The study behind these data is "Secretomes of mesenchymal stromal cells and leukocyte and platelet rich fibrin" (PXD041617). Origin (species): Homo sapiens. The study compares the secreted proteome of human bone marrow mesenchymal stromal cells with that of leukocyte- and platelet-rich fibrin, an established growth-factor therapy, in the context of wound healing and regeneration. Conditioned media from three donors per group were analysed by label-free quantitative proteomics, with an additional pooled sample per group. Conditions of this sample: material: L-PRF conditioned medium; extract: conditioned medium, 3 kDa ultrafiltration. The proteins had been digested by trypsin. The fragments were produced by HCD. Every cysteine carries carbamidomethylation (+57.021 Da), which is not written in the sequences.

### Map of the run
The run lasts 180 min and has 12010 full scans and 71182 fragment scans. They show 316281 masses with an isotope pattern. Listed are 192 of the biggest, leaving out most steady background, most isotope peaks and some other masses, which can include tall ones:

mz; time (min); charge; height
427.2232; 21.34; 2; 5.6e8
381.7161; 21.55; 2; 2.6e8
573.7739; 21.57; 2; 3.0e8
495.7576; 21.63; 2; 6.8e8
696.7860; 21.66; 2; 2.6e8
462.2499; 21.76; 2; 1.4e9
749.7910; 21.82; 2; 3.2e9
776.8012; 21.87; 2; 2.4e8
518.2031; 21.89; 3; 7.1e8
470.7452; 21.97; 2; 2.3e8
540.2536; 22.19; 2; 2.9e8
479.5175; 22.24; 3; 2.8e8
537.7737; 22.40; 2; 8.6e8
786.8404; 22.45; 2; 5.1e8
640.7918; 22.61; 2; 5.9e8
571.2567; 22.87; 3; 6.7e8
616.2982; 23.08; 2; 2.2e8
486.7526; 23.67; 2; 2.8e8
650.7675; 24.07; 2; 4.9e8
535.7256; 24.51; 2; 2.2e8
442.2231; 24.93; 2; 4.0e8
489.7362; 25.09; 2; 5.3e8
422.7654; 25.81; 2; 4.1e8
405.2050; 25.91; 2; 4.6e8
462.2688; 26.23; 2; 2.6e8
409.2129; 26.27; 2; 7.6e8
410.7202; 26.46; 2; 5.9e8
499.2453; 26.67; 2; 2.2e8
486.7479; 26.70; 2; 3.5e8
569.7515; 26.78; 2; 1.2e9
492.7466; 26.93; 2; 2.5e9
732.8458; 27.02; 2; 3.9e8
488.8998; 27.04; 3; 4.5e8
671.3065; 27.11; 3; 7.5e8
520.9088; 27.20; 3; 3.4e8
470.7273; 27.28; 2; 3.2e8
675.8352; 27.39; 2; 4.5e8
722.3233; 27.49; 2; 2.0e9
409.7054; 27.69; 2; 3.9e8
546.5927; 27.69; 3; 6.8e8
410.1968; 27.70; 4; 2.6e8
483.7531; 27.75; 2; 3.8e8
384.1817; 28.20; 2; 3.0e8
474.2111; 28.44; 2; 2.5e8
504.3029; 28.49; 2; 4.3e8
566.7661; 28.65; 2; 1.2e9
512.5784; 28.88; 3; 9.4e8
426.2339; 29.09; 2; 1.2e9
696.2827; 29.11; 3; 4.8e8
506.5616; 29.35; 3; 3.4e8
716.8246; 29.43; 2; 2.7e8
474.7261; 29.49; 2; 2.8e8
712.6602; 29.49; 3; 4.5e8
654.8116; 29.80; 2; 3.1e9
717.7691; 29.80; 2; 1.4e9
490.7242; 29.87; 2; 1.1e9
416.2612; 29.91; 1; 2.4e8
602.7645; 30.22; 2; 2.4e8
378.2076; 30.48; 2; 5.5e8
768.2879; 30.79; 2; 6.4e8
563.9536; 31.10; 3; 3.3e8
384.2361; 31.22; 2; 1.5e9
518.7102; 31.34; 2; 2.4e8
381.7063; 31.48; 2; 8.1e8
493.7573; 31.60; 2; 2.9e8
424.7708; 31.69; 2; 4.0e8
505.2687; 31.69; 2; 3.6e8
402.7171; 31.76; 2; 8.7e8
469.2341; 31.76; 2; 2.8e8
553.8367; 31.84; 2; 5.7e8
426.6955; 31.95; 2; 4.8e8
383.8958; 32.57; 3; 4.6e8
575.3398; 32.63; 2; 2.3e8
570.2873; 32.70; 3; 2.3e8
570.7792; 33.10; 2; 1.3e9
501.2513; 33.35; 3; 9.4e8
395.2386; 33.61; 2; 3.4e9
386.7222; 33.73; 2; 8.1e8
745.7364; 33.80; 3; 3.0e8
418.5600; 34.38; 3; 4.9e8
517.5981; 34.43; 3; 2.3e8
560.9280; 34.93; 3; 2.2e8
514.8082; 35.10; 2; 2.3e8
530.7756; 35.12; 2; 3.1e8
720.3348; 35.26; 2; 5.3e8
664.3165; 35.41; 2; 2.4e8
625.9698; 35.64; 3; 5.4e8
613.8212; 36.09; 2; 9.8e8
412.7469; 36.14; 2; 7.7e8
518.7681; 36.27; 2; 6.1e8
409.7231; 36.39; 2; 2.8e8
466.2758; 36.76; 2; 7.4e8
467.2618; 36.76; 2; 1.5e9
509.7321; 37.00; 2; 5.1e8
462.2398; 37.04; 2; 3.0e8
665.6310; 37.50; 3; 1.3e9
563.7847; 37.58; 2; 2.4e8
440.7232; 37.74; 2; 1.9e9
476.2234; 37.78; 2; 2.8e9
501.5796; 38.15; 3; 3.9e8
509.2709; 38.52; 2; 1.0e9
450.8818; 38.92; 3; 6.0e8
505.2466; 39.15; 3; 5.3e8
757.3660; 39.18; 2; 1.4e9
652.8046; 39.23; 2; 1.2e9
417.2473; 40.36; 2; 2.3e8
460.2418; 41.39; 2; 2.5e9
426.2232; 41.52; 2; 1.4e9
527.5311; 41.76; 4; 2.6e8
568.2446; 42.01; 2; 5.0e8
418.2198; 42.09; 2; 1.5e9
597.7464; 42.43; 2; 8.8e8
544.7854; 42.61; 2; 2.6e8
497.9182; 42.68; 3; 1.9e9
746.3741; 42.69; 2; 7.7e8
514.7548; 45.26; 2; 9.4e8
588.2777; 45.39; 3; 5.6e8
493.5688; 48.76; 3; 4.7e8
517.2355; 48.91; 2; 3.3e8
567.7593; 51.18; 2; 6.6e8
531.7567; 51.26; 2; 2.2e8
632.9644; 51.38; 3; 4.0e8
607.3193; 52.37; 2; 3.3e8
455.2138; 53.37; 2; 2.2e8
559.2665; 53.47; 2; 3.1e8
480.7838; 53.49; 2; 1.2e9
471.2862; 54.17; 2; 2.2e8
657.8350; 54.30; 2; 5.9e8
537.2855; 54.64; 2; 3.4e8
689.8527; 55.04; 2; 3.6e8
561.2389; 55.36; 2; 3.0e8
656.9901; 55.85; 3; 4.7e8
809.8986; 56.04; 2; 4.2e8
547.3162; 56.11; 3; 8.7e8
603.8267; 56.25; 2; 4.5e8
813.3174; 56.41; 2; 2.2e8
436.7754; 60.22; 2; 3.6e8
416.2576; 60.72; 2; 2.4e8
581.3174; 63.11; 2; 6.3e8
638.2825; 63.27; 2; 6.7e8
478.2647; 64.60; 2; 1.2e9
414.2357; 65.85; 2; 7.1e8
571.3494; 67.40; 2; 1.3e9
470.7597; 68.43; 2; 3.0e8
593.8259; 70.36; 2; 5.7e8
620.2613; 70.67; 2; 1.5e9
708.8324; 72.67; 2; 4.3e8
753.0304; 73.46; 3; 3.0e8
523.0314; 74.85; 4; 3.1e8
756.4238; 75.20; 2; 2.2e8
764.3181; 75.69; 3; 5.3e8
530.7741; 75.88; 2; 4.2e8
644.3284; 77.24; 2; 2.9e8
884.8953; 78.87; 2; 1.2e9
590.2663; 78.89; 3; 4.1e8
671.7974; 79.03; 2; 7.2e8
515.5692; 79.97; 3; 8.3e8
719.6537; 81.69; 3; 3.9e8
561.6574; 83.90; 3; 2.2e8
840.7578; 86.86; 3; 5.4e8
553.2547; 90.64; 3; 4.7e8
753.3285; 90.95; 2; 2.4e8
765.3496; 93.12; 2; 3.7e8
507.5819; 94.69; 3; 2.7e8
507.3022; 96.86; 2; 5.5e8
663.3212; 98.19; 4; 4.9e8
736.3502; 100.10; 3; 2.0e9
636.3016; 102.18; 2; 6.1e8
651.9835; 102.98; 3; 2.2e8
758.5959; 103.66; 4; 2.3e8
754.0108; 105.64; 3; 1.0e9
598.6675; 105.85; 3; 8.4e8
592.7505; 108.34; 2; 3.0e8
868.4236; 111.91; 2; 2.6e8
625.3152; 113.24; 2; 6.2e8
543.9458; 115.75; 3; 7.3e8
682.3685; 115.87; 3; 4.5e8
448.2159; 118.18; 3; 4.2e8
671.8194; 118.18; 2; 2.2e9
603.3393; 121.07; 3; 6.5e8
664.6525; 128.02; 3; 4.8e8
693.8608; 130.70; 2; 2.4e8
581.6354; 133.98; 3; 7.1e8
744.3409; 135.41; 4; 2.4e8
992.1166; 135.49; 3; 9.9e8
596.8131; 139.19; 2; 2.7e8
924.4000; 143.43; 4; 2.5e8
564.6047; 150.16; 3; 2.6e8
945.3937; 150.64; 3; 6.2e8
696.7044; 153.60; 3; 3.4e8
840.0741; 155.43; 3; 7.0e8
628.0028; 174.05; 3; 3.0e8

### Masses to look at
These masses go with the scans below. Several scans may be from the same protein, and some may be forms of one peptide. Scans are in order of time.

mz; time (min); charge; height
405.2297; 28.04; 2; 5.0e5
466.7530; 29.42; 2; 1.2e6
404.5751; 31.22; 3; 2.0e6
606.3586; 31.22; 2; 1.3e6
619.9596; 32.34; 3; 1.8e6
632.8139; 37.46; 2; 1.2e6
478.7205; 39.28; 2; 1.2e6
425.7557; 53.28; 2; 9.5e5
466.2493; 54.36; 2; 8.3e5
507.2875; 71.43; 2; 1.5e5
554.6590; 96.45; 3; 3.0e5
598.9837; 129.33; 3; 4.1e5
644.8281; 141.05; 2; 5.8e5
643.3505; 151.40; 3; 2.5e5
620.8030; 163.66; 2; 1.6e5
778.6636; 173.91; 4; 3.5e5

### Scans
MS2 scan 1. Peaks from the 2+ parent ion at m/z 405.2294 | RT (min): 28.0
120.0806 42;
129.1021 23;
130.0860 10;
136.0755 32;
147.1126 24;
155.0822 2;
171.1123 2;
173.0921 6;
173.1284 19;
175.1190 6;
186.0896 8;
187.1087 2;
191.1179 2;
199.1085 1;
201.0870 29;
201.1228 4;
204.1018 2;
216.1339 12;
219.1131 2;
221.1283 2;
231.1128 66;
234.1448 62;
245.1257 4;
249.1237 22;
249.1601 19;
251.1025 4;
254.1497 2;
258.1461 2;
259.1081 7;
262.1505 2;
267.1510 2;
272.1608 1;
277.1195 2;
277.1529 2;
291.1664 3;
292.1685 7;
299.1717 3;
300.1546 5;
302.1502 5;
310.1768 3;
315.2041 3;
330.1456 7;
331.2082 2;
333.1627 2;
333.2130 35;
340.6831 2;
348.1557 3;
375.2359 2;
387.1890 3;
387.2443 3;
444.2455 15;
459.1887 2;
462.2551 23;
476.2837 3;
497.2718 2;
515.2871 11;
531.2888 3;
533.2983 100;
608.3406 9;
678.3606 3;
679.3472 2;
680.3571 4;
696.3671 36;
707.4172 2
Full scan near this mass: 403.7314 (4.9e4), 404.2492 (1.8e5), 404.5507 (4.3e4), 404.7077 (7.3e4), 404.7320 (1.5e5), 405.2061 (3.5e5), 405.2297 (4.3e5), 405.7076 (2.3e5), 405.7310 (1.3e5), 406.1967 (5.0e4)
Annotated peaks: y1 +R (175.1190); y2 +S (262.1505); y3 +I (375.2359); y4 +T (476.2837); y5 +G (533.2983); y5++ (267.1510); y6 +Y (696.3671); b2 +IY (277.1529); y2-NH3 (245.1257); y5-H2O (515.2871); y5-H2O++ (258.1461); y6-H2O (678.3606); y6-NH3 (679.3472); a2 (249.1601); internal GTI-H2O (254.1497); internal GTI (272.1608); imm Y (136.0755)
Putative peptide: IYGTISR [confident, 99%]
From: Complement C5 (C5, P01031)

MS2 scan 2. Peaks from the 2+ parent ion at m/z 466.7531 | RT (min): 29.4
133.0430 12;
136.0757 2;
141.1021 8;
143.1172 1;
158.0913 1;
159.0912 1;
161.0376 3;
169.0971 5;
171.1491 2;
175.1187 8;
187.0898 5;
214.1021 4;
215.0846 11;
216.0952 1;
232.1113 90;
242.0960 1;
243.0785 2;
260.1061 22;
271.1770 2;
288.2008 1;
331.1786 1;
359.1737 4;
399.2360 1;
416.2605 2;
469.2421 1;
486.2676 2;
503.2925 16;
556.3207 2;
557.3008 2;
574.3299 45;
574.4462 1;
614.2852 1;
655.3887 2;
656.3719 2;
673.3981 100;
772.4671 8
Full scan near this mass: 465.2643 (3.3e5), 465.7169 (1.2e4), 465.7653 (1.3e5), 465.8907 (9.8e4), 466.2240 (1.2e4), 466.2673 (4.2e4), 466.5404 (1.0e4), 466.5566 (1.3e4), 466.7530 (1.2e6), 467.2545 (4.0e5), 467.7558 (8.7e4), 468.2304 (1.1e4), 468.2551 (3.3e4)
Annotated peaks: y1 +R (175.1187); y2 +L (288.2008); y3 +Q (416.2605); y4 +S (503.2925); y5 +A (574.3299); y6 +V (673.3981); y7 +V (772.4671); b2 +CV (260.1061); b3 +V (359.1737); y1-NH3 (158.0913); y2-NH3 (271.1770); y3-NH3 (399.2360); y4-NH3 (486.2676); y5-H2O (556.3207); y5-NH3 (557.3008); y6-H2O (655.3887); y6-NH3 (656.3719); b2-H2O (242.0960); a1 (133.0430); a2 (232.1113); a3 (331.1786)
Putative peptide: CVVASQLR [confident, 99%]
From: Complement C5 (C5, P01031)

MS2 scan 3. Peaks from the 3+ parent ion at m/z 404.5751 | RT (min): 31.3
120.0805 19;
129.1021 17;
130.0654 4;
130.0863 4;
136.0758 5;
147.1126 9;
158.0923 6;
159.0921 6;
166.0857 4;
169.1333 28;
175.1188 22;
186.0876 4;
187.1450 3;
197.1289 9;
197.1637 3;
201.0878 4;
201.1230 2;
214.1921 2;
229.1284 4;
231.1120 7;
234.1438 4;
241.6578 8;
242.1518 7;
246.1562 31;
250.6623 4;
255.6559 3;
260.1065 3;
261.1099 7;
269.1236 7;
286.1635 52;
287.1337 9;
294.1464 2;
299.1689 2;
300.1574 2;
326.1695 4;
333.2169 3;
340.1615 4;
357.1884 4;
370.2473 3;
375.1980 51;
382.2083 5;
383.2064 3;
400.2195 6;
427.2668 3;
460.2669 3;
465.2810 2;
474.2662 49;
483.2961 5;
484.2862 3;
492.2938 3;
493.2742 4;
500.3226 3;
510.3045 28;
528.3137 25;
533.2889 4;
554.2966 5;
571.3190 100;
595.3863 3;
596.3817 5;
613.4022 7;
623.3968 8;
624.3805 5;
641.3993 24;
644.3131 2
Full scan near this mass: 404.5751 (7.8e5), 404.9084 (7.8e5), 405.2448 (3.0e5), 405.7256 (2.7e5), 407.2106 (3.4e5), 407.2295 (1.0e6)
Annotated peaks: y1 +R (175.1188); y2 +A (246.1562); y3 +E (375.1980); y4 +V (474.2662); y5 +P (571.3190); y5++ (286.1635); b3 +KLQ (370.2473); b4 +G (427.2668); b5 +T (528.3137); b6 +L (641.3993); y1-NH3 (158.0923); y2-NH3 (229.1284); y3-H2O (357.1884); y5-NH3 (554.2966); b5-H2O (510.3045); b5-H2O++ (255.6559); a2 (214.1921); a5 (500.3226); a6 (613.4022); internal PV-CO (169.1333); internal QG (186.0876); internal PV (197.1289); internal EA (201.0878); internal LQ (242.1518); internal QGT-H2O (269.1236); internal QGT (287.1337); internal LQG (299.1689); internal VEA (300.1574); internal PVE (326.1695); internal LQGT (400.2195)
Putative peptide: KLQGTLPVEAR [confident, 99%]
From: Complement C5 (C5, P01031)

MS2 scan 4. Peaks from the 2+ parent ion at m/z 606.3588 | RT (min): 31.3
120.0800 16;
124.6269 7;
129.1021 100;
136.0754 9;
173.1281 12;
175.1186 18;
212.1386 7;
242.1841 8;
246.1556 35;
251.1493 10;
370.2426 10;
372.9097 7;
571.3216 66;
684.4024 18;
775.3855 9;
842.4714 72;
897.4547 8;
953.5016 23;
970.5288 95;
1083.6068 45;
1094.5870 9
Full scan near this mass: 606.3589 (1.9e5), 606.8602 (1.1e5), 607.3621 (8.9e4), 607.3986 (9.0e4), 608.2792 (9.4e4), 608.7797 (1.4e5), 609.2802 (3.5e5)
Same neutral mass as scan 3, at another charge and at about the same time. Recurring here: scan 3's b3, y1, y2 and y5.
Annotated peaks: y1 +R (175.1186); y2 +A (246.1556); y5 +PVE (571.3216); y6 +L (684.4024); y8 +GT (842.4714); y9 +Q (970.5288); y10 +L (1083.6068); b2 +KL (242.1841); b3 +Q (370.2426); y9-NH3 (953.5016)
Putative peptide: KLQGTLPVEAR [confident, 99%]
From: Complement C5 (C5, P01031)

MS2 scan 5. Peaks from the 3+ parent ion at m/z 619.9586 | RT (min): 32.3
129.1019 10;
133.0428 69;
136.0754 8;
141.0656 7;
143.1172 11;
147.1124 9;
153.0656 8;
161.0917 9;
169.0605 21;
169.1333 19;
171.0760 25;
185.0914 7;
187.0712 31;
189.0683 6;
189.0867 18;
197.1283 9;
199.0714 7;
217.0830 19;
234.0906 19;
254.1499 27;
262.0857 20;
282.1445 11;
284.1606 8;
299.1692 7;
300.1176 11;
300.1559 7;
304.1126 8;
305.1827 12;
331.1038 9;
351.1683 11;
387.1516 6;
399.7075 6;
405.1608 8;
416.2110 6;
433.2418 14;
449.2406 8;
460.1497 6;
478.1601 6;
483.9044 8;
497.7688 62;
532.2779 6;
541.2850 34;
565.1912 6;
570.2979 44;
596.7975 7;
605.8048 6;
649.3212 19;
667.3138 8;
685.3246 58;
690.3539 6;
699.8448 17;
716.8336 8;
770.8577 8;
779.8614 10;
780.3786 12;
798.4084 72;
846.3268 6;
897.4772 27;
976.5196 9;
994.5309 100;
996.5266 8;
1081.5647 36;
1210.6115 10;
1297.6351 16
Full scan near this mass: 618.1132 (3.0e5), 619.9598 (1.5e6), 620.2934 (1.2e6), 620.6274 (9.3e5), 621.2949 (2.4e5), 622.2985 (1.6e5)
Annotated peaks: y1 +K (147.1124); y3 +GT (305.1827); y4 +Q (433.2418); y5 +H (570.2979); y6 +D (685.3246); y7 +I (798.4084); y7++ (399.7075); y8 +V (897.4772); y8++ (449.2406); y9 +P (994.5309); y9++ (497.7688); y10 +S (1081.5647); y10++ (541.2850); y11 +E (1210.6115); y11++ (605.8048); y12 +S (1297.6351); y12++ (649.3212); y13++ +T (699.8448); y14++ +C (779.8614); b2 +EG (187.0712); b3 +I (300.1559); y1-H2O (129.1019); y4-NH3 (416.2110); y6-H2O (667.3138); y9-H2O (976.5196); y10-H2O++ (532.2779); y11-H2O++ (596.7975); y14-H2O++ (770.8577); b2-H2O (169.0605); b3-H2O (282.1445); b8-H2O (846.3268); internal TS-CO (161.0917); internal PV-CO (169.1333); internal TS-H2O (171.0760); internal SP (185.0914); internal TS (189.0867); internal PV (197.1283); internal SE-H2O (199.0714); internal SE (217.0830); internal CT-CO (234.0906); internal CT (262.0857); internal SPV (284.1606); internal SES (304.1126); internal TSES (405.1608); internal CTSE (478.1601); internal PVIDHQ (690.3539); imm C(cam) (133.0428)
Putative peptide: EGICTSESPVIDHQGTK [confident, 99%]
From: Complement C5 (C5, P01031)

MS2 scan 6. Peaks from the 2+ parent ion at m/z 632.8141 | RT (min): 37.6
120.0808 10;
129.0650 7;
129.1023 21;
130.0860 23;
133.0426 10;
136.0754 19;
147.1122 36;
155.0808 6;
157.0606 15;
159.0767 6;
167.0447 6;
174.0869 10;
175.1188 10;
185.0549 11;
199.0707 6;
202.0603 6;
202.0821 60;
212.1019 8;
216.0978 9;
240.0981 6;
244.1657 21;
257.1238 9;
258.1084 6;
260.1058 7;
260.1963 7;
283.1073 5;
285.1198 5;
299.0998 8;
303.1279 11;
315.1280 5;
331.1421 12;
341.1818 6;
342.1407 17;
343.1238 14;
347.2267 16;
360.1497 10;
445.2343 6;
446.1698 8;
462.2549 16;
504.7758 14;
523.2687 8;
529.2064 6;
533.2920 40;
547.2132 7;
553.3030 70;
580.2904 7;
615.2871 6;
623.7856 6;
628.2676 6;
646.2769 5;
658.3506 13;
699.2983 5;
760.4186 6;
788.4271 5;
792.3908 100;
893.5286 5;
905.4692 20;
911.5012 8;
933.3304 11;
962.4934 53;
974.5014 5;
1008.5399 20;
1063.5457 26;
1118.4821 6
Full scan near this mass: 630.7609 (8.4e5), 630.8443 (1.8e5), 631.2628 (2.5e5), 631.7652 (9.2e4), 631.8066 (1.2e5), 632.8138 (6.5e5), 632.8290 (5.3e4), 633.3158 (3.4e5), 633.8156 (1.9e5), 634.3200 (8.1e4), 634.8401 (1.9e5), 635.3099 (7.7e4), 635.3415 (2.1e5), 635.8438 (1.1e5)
Annotated peaks: y1 +K (147.1122); y3 +TV (347.2267); y4 +D (462.2549); y5 +A (533.2920); y7 +CV (792.3908); y8 +I (905.4692); y9 +G (962.4934); y10 +T (1063.5457); b2 +SN (202.0821); b3 +T (303.1279); b4 +G (360.1497); y1-H2O (129.1023); y1-NH3 (130.0860); y4-NH3 (445.2343); y10-H2O++ (523.2687); y11-H2O++ (580.2904); b2-NH3 (185.0549); b3-H2O (285.1198); b4-H2O (342.1407); b4-NH3 (343.1238); a2 (174.0869); internal TG (159.0767); internal NT (216.0978); internal CV (260.1058); internal GIC (331.1421); internal CVAD (446.1698); imm C(cam) (133.0426)
Putative peptide: SNTGICVADTVK [confident, 99%]
From: Complement C5 (C5, P01031)

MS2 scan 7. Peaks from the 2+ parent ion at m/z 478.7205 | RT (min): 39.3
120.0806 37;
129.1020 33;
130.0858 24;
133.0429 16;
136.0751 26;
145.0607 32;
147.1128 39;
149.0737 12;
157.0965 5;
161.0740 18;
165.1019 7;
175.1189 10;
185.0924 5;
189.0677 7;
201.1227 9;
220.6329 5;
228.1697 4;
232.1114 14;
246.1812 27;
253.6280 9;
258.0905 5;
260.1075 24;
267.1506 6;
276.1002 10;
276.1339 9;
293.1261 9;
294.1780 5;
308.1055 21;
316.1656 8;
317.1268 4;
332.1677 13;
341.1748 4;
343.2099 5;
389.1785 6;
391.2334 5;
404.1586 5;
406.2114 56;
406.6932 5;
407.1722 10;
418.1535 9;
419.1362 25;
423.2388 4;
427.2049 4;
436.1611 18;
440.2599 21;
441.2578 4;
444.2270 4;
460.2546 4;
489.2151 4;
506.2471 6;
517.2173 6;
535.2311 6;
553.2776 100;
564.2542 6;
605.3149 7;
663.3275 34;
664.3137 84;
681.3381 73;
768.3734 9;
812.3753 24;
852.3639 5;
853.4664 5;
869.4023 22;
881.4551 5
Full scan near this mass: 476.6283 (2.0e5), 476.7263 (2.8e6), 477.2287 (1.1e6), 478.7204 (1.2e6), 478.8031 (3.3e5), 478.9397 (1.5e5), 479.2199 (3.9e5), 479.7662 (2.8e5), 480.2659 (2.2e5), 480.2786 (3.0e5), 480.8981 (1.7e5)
Annotated peaks: y1 +K (147.1128); y2 +V (246.1812); y3 +C (406.2114); y4 +F (553.2776); y5 +Q (681.3381); y5++ (341.1748); y6 +M (812.3753); y6++ (406.6932); y7 +G (869.4023); b2 +SG (145.0607); b3 +M (276.1002); b4 +Q (404.1586); y1-H2O (129.1020); y1-NH3 (130.0858); y2-H2O (228.1697); y5-NH3 (664.3137); b3-H2O (258.0905); internal GM-CO (161.0740); internal GM (189.0677); internal MQ-CO (232.1114); internal MQ (260.1075); internal QF (276.1339); internal FC (308.1055); internal GMQ (317.1268); internal MQF (407.1722); internal QFC (436.1611); internal QFCV (535.2311); imm F (120.0806); imm C(cam) (133.0429)
Putative peptide: SGMQFCVK [confident, 99%]
From: Complement C5 (C5, P01031)

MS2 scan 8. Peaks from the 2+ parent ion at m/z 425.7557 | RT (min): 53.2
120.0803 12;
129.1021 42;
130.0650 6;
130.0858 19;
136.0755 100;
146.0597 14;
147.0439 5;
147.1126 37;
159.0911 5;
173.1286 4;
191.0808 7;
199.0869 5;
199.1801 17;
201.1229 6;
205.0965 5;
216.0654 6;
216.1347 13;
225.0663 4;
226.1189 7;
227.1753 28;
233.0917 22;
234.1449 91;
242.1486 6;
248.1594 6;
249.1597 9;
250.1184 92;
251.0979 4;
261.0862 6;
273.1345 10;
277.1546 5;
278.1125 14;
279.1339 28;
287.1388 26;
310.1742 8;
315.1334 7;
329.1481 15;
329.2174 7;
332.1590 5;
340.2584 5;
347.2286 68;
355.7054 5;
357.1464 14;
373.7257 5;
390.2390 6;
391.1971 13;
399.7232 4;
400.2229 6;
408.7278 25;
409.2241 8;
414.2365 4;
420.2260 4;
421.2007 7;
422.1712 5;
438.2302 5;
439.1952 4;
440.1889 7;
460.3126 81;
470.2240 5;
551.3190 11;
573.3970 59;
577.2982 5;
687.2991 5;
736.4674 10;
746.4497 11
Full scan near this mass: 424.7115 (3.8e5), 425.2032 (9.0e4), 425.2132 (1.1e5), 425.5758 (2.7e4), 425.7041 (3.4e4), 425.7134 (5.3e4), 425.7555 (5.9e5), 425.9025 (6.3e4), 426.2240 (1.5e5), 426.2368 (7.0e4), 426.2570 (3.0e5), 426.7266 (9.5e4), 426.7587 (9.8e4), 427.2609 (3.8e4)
Annotated peaks: y1 +K (147.1126); y2 +S (234.1449); y3 +L (347.2286); y4 +I (460.3126); y5 +L (573.3970); b2 +NY (278.1125); b3 +L (391.1971); y1-H2O (129.1021); y1-NH3 (130.0858); y2-H2O (216.1347); y3-H2O (329.2174); b2-NH3 (261.0862); a2 (250.1184); internal LS-CO (173.1286); internal LI-CO (199.1801); internal LS (201.1229); internal LI (227.1753); internal YL-CO (249.1597); internal YL (277.1546); internal LIL (340.2584); internal YLI (390.2390); imm Y (136.0755)
Putative peptide: NYLILSK [confident, 99%]
From: Complement C5 (C5, P01031)

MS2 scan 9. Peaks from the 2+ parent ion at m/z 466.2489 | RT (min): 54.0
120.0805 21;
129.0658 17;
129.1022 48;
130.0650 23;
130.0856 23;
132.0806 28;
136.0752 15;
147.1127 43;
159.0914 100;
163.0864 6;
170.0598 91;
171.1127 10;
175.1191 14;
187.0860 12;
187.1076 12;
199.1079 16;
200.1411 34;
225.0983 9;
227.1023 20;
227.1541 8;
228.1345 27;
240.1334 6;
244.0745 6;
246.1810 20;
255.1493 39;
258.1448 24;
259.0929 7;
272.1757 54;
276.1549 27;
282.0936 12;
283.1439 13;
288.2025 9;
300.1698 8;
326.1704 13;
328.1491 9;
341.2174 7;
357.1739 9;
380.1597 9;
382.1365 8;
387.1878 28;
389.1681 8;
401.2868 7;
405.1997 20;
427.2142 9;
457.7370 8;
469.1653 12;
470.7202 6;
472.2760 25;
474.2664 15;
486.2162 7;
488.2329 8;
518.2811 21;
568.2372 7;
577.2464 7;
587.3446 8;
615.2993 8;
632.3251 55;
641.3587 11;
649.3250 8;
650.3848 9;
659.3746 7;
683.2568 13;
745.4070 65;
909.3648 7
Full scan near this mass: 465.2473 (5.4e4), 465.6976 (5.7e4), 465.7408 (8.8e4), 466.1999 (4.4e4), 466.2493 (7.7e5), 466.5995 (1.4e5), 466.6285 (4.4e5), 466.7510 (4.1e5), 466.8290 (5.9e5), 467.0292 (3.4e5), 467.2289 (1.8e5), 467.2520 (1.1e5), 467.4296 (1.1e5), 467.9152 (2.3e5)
Annotated peaks: y1 +K (147.1127); y2 +E (276.1549); y3 +E (405.1997); y4 +I (518.2811); y5 +N (632.3251); y6 +L (745.4070); b2 +WL (300.1698); y1-H2O (129.1022); y1-NH3 (130.0856); y2-H2O (258.1448); y3-H2O (387.1878); y5-NH3 (615.2993); a2 (272.1757); precursor-NH3++ (457.7370); internal LNI (341.2174); internal NIE (357.1739); internal NIEE (486.2162); imm W (159.0914)
Putative peptide: WLNIEEK [confident, 99%]
From: Complement C5 (C5, P01031)

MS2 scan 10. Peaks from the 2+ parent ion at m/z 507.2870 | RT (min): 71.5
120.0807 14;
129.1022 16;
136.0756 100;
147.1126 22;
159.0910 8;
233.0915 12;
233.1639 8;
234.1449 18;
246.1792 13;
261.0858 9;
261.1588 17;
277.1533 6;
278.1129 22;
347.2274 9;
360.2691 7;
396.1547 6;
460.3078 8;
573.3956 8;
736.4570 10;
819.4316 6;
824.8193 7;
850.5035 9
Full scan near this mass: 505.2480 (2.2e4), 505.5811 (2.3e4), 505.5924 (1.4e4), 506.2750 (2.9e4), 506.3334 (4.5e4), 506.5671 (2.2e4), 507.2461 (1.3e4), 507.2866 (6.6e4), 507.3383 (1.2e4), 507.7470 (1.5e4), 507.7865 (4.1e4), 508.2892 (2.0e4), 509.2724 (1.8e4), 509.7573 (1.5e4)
Relative to scan 8, this peptide measures about 163.06 Da heavier. The peaks in common include scan 8's y1, y2, y3, y4 and y5.
Annotated peaks: y1 +K (147.1126); y2 +S (234.1449); y3 +L (347.2274); y4 +I (460.3078); y5 +L (573.3956); y6 +Y (736.4570); y7 +N (850.5035); b2 +YN (278.1129); y1-H2O (129.1022); b2-NH3 (261.0858); internal YL (277.1533); imm Y (136.0756)
Putative peptide: YNYLILSK [confident, 99%]
From: Complement C5 (C5, P01031)

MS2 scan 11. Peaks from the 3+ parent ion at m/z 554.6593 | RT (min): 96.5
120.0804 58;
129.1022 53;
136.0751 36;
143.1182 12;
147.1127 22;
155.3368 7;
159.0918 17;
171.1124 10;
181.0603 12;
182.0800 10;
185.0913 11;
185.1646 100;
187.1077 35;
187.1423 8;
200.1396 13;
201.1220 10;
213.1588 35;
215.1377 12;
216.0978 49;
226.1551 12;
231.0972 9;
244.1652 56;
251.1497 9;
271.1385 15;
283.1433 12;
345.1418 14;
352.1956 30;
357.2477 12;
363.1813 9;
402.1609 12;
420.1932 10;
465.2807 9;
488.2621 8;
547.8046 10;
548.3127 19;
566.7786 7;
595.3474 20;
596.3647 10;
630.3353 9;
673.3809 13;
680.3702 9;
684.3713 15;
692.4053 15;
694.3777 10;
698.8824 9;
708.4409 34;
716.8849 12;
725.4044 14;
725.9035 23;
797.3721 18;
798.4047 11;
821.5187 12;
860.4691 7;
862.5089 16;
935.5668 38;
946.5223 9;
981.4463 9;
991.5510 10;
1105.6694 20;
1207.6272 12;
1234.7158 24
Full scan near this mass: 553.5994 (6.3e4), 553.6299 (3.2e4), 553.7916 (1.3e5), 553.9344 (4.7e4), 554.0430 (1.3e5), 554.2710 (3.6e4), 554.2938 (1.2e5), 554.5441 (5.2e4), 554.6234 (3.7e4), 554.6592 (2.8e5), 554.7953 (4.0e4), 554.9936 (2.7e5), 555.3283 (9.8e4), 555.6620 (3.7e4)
Annotated peaks: y1 +K (147.1127); y2 +P (244.1652); y3 +L (357.2477); y5 +TH (595.3474); y6 +L (708.4409); y7 +I (821.5187); y8 +N (935.5668); y10 +GI (1105.6694); y11 +E (1234.7158); y13++ +SQ (725.4044); b2 +VL (213.1588); y1-H2O (129.1022); y2-H2O (226.1551); y12-NH3++ (673.3809); y13-NH3++ (716.8849); a2 (185.1646); internal SQE (345.1418); internal LTH (352.1956); internal SQEG (402.1609); internal ILTH (465.2807); y13++ iso1 (725.9035)
Putative peptide: VLSQEGINILTHLPK [confident, 99%]
From: Complement C5 (C5, P01031)

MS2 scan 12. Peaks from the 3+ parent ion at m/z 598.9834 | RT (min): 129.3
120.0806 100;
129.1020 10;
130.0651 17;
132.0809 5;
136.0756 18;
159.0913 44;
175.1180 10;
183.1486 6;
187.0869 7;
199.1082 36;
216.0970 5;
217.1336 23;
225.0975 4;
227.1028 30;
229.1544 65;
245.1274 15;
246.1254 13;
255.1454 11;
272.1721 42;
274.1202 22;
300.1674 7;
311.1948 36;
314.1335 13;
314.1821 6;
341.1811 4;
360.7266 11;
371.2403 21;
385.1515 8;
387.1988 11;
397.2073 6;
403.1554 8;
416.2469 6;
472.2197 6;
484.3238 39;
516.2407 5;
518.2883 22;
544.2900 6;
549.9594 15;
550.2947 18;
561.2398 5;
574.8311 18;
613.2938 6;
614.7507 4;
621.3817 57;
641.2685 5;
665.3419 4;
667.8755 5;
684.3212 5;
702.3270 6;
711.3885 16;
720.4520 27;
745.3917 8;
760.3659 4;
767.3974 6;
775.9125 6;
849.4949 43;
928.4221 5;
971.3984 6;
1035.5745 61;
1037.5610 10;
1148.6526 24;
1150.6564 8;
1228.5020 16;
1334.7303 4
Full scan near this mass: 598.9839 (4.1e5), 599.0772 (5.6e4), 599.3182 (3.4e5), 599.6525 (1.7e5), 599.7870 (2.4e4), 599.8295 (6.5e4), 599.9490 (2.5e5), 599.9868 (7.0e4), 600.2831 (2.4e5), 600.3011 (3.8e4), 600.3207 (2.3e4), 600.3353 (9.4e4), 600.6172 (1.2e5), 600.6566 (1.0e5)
Annotated peaks: y1 +R (175.1180); y2 +P (272.1721); y3 +V (371.2403); y4 +L (484.3238); y5 +H (621.3817); y5++ (311.1948); y6 +V (720.4520); y6++ (360.7266); y7 +E (849.4949); y8 +W (1035.5745); y8++ (518.2883); y9 +L (1148.6526); y9++ (574.8311); y10 +W (1334.7303); y10++ (667.8755); y11++ +S (711.3885); y12++ +E (775.9125); y13+++ +P (549.9594); b2 +FP (245.1274); b6 (760.3659); y2-NH3 (255.1454); y7-H2O++ (416.2469); y12-NH3++ (767.3974); a2 (217.1336); internal PE-CO (199.1082); internal PE (227.1028); internal SW-CO (246.1254); internal SW (274.1202); internal PES (314.1335); internal PESWL (613.2938); imm F (120.0806); imm W (159.0913); y13+++ iso1 (550.2947)
Putative peptide: FPESWLWEVHLVPR [confident, 99%]
From: Complement C5 (C5, P01031)

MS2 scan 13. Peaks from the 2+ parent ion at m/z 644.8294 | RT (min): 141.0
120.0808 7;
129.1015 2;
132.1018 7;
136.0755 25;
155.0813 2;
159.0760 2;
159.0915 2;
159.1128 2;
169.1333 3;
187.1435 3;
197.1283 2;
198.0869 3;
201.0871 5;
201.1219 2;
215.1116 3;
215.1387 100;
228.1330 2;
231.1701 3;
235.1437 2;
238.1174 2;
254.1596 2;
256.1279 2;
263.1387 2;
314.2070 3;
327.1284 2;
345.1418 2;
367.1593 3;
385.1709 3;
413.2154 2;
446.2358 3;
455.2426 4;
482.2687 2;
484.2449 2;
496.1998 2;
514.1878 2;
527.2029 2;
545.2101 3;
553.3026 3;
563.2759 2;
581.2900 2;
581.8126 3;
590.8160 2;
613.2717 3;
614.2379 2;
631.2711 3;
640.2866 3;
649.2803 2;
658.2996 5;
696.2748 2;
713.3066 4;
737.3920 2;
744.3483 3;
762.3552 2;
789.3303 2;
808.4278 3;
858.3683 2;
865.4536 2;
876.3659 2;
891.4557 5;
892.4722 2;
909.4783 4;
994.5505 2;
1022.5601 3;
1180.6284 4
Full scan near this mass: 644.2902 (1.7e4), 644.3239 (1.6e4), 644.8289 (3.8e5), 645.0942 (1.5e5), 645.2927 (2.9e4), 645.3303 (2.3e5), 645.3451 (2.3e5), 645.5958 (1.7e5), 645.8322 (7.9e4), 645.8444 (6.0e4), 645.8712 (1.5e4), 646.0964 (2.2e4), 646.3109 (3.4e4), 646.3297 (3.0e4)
Annotated peaks: y2 +PV (215.1387); y3 +V (314.2070); b4 (345.1418); b6 +AE (545.2101); b7 +L (658.2996); b8 +M (789.3303); b9 +S (876.3659); y2-H2O (197.1283); b3-H2O (198.0869); b4-H2O (327.1284); b6-H2O (527.2029); b7-H2O (640.2866); b9-H2O (858.3683); internal SA (159.0760); internal AE (201.0871)
Putative peptide: GSAEAELMSVVPV [confident, 99%]
From: Complement C5 (C5, P01031)

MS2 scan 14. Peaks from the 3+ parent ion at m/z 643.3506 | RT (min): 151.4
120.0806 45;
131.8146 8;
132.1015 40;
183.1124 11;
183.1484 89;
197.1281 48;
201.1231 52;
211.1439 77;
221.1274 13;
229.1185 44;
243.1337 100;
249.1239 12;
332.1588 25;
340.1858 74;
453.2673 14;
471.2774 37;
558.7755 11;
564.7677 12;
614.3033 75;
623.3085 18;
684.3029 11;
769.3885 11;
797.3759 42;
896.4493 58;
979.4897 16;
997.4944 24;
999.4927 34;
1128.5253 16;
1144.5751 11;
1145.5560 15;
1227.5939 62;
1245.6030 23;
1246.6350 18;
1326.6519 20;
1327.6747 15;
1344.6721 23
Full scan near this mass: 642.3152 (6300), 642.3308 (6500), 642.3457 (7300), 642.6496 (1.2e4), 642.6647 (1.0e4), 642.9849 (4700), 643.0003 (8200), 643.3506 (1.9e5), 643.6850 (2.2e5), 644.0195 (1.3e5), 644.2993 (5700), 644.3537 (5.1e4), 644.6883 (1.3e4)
Annotated peaks: y1 +I (132.1015); y4 +PLE (471.2774); b2 +VE (229.1185); b7 (684.3029); b8 +L (797.3759); b9 +V (896.4493); b10 +T (997.4944); b11 +F (1144.5751); b12 +T (1245.6030); b12++ (623.3085); b13 +V (1344.6721); y2-H2O (243.1337); y4-H2O (453.2673); b10-H2O (979.4897); b12-H2O (1227.5939); b12-H2O++ (614.3033); b13-H2O (1326.6519); a2 (201.1231); a8 (769.3885); internal LP-CO (183.1484); internal LP (211.1439); internal TF-CO (221.1274); internal TF (249.1239); internal PLE (340.1858); imm F (120.0806)
Putative peptide: VEGSSSHLVTFTVLPLEI [confident, 99%]
From: Complement C5 (C5, P01031)

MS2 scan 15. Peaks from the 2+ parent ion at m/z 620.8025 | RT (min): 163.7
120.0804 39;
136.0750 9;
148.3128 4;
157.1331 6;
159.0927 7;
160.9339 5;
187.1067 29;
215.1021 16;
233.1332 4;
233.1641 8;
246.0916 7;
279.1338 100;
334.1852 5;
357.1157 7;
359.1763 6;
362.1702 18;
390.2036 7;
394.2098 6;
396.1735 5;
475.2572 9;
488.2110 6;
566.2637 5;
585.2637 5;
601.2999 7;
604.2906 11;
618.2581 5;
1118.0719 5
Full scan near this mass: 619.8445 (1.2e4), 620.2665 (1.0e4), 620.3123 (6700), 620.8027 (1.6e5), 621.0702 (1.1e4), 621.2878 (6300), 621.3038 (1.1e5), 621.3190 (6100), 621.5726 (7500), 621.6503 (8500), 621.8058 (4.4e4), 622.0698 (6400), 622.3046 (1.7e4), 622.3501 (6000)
Annotated peaks: y2 +PY (279.1338); b2 +DV (215.1021); b3 +F (362.1702); b4 +L (475.2572); b5 +E (604.2906); a2 (187.1067); internal MN (246.0916); internal MNI (359.1763); internal FLE (390.2036); imm F (120.0804); imm Y (136.0750)
Putative peptide: DVFLEMNIPY [confident, 98%]
From: Complement C5 (C5, P01031)

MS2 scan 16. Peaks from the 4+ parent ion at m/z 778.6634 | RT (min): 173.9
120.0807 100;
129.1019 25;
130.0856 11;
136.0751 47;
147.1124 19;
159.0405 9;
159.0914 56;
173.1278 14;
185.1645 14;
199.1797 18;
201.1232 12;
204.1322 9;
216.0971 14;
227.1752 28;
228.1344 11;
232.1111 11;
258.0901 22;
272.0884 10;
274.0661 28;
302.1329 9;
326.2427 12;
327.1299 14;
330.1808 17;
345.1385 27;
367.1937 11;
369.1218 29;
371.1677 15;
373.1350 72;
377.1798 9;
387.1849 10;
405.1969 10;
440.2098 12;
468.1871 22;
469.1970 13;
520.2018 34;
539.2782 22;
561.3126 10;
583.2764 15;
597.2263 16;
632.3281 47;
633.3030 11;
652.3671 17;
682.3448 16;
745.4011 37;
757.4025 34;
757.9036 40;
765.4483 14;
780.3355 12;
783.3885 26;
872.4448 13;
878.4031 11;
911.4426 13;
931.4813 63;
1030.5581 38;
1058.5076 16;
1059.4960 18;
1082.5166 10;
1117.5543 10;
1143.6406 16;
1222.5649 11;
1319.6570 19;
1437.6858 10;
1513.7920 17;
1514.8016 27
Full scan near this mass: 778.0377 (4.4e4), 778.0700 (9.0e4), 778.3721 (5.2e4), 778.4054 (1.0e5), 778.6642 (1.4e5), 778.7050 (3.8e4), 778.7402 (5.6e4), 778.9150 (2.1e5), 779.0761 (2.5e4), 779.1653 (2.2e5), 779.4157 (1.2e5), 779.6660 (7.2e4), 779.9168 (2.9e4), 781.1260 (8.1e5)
Relative to scan 9, this peptide measures about 2180.14 Da heavier. Shared peaks include scan 9's y1, y3, y5 and y6.
Annotated peaks: y1 +K (147.1124); y3 +EE (405.1969); y5 +NI (632.3281); y6 +L (745.4011); y7 +W (931.4813); y8 +V (1030.5581); y11 +SDS (1319.6570); b2 +LL (227.1752); b3 +V (326.2427); b5 +YY (652.3671); b6 +I (765.4483); y1-H2O (129.1019); y1-NH3 (130.0856); y3-H2O (387.1849); y13-H2O (1513.7920); y13-NH3 (1514.8016); y13-H2O++ (757.4025); y13-NH3++ (757.9036); a2 (199.1797); internal VT-CO (173.1278); internal VT (201.1232); internal LN (228.1344); internal TAE (302.1329); imm Y (136.0751); imm W (159.0914)
Putative peptide: LLVYYIVTGEQTAELVSDSVWLNIEEK [fairly confident, 90%]
From: Complement C5 (C5, P01031)

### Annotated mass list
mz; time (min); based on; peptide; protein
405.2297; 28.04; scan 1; IYGTISR; C5
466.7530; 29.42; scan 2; CVVASQLR; C5
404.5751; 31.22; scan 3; KLQGTLPVEAR; C5
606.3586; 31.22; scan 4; KLQGTLPVEAR; C5
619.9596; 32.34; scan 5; EGICTSESPVIDHQGTK; C5
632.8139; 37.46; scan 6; SNTGICVADTVK; C5
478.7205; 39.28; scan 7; SGMQFCVK; C5
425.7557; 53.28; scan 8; NYLILSK; C5
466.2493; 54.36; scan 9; WLNIEEK; C5
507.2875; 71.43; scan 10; YNYLILSK; C5
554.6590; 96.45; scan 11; VLSQEGINILTHLPK; C5
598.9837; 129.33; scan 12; FPESWLWEVHLVPR; C5
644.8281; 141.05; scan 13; GSAEAELMSVVPV; C5
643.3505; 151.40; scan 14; VEGSSSHLVTFTVLPLEI; C5
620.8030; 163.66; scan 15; DVFLEMNIPY; C5
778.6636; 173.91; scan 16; LLVYYIVTGEQTAELVSDSVWLNIEEK; C5

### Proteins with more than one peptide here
- Scans 1, 2, 3, 4, 5, 6, 7, 8, 9, 10, 11, 12, 13, 14, 15 and 16: 15 peptides of Complement C5 (C5, P01031). These scans cover residues 499-506, 540-566, 732-739, 769-782, 805-816, 822-831, 851-858, 863-879, 888-905, 949-955, 991-1018 and 1128-1138 of its 1676 residues.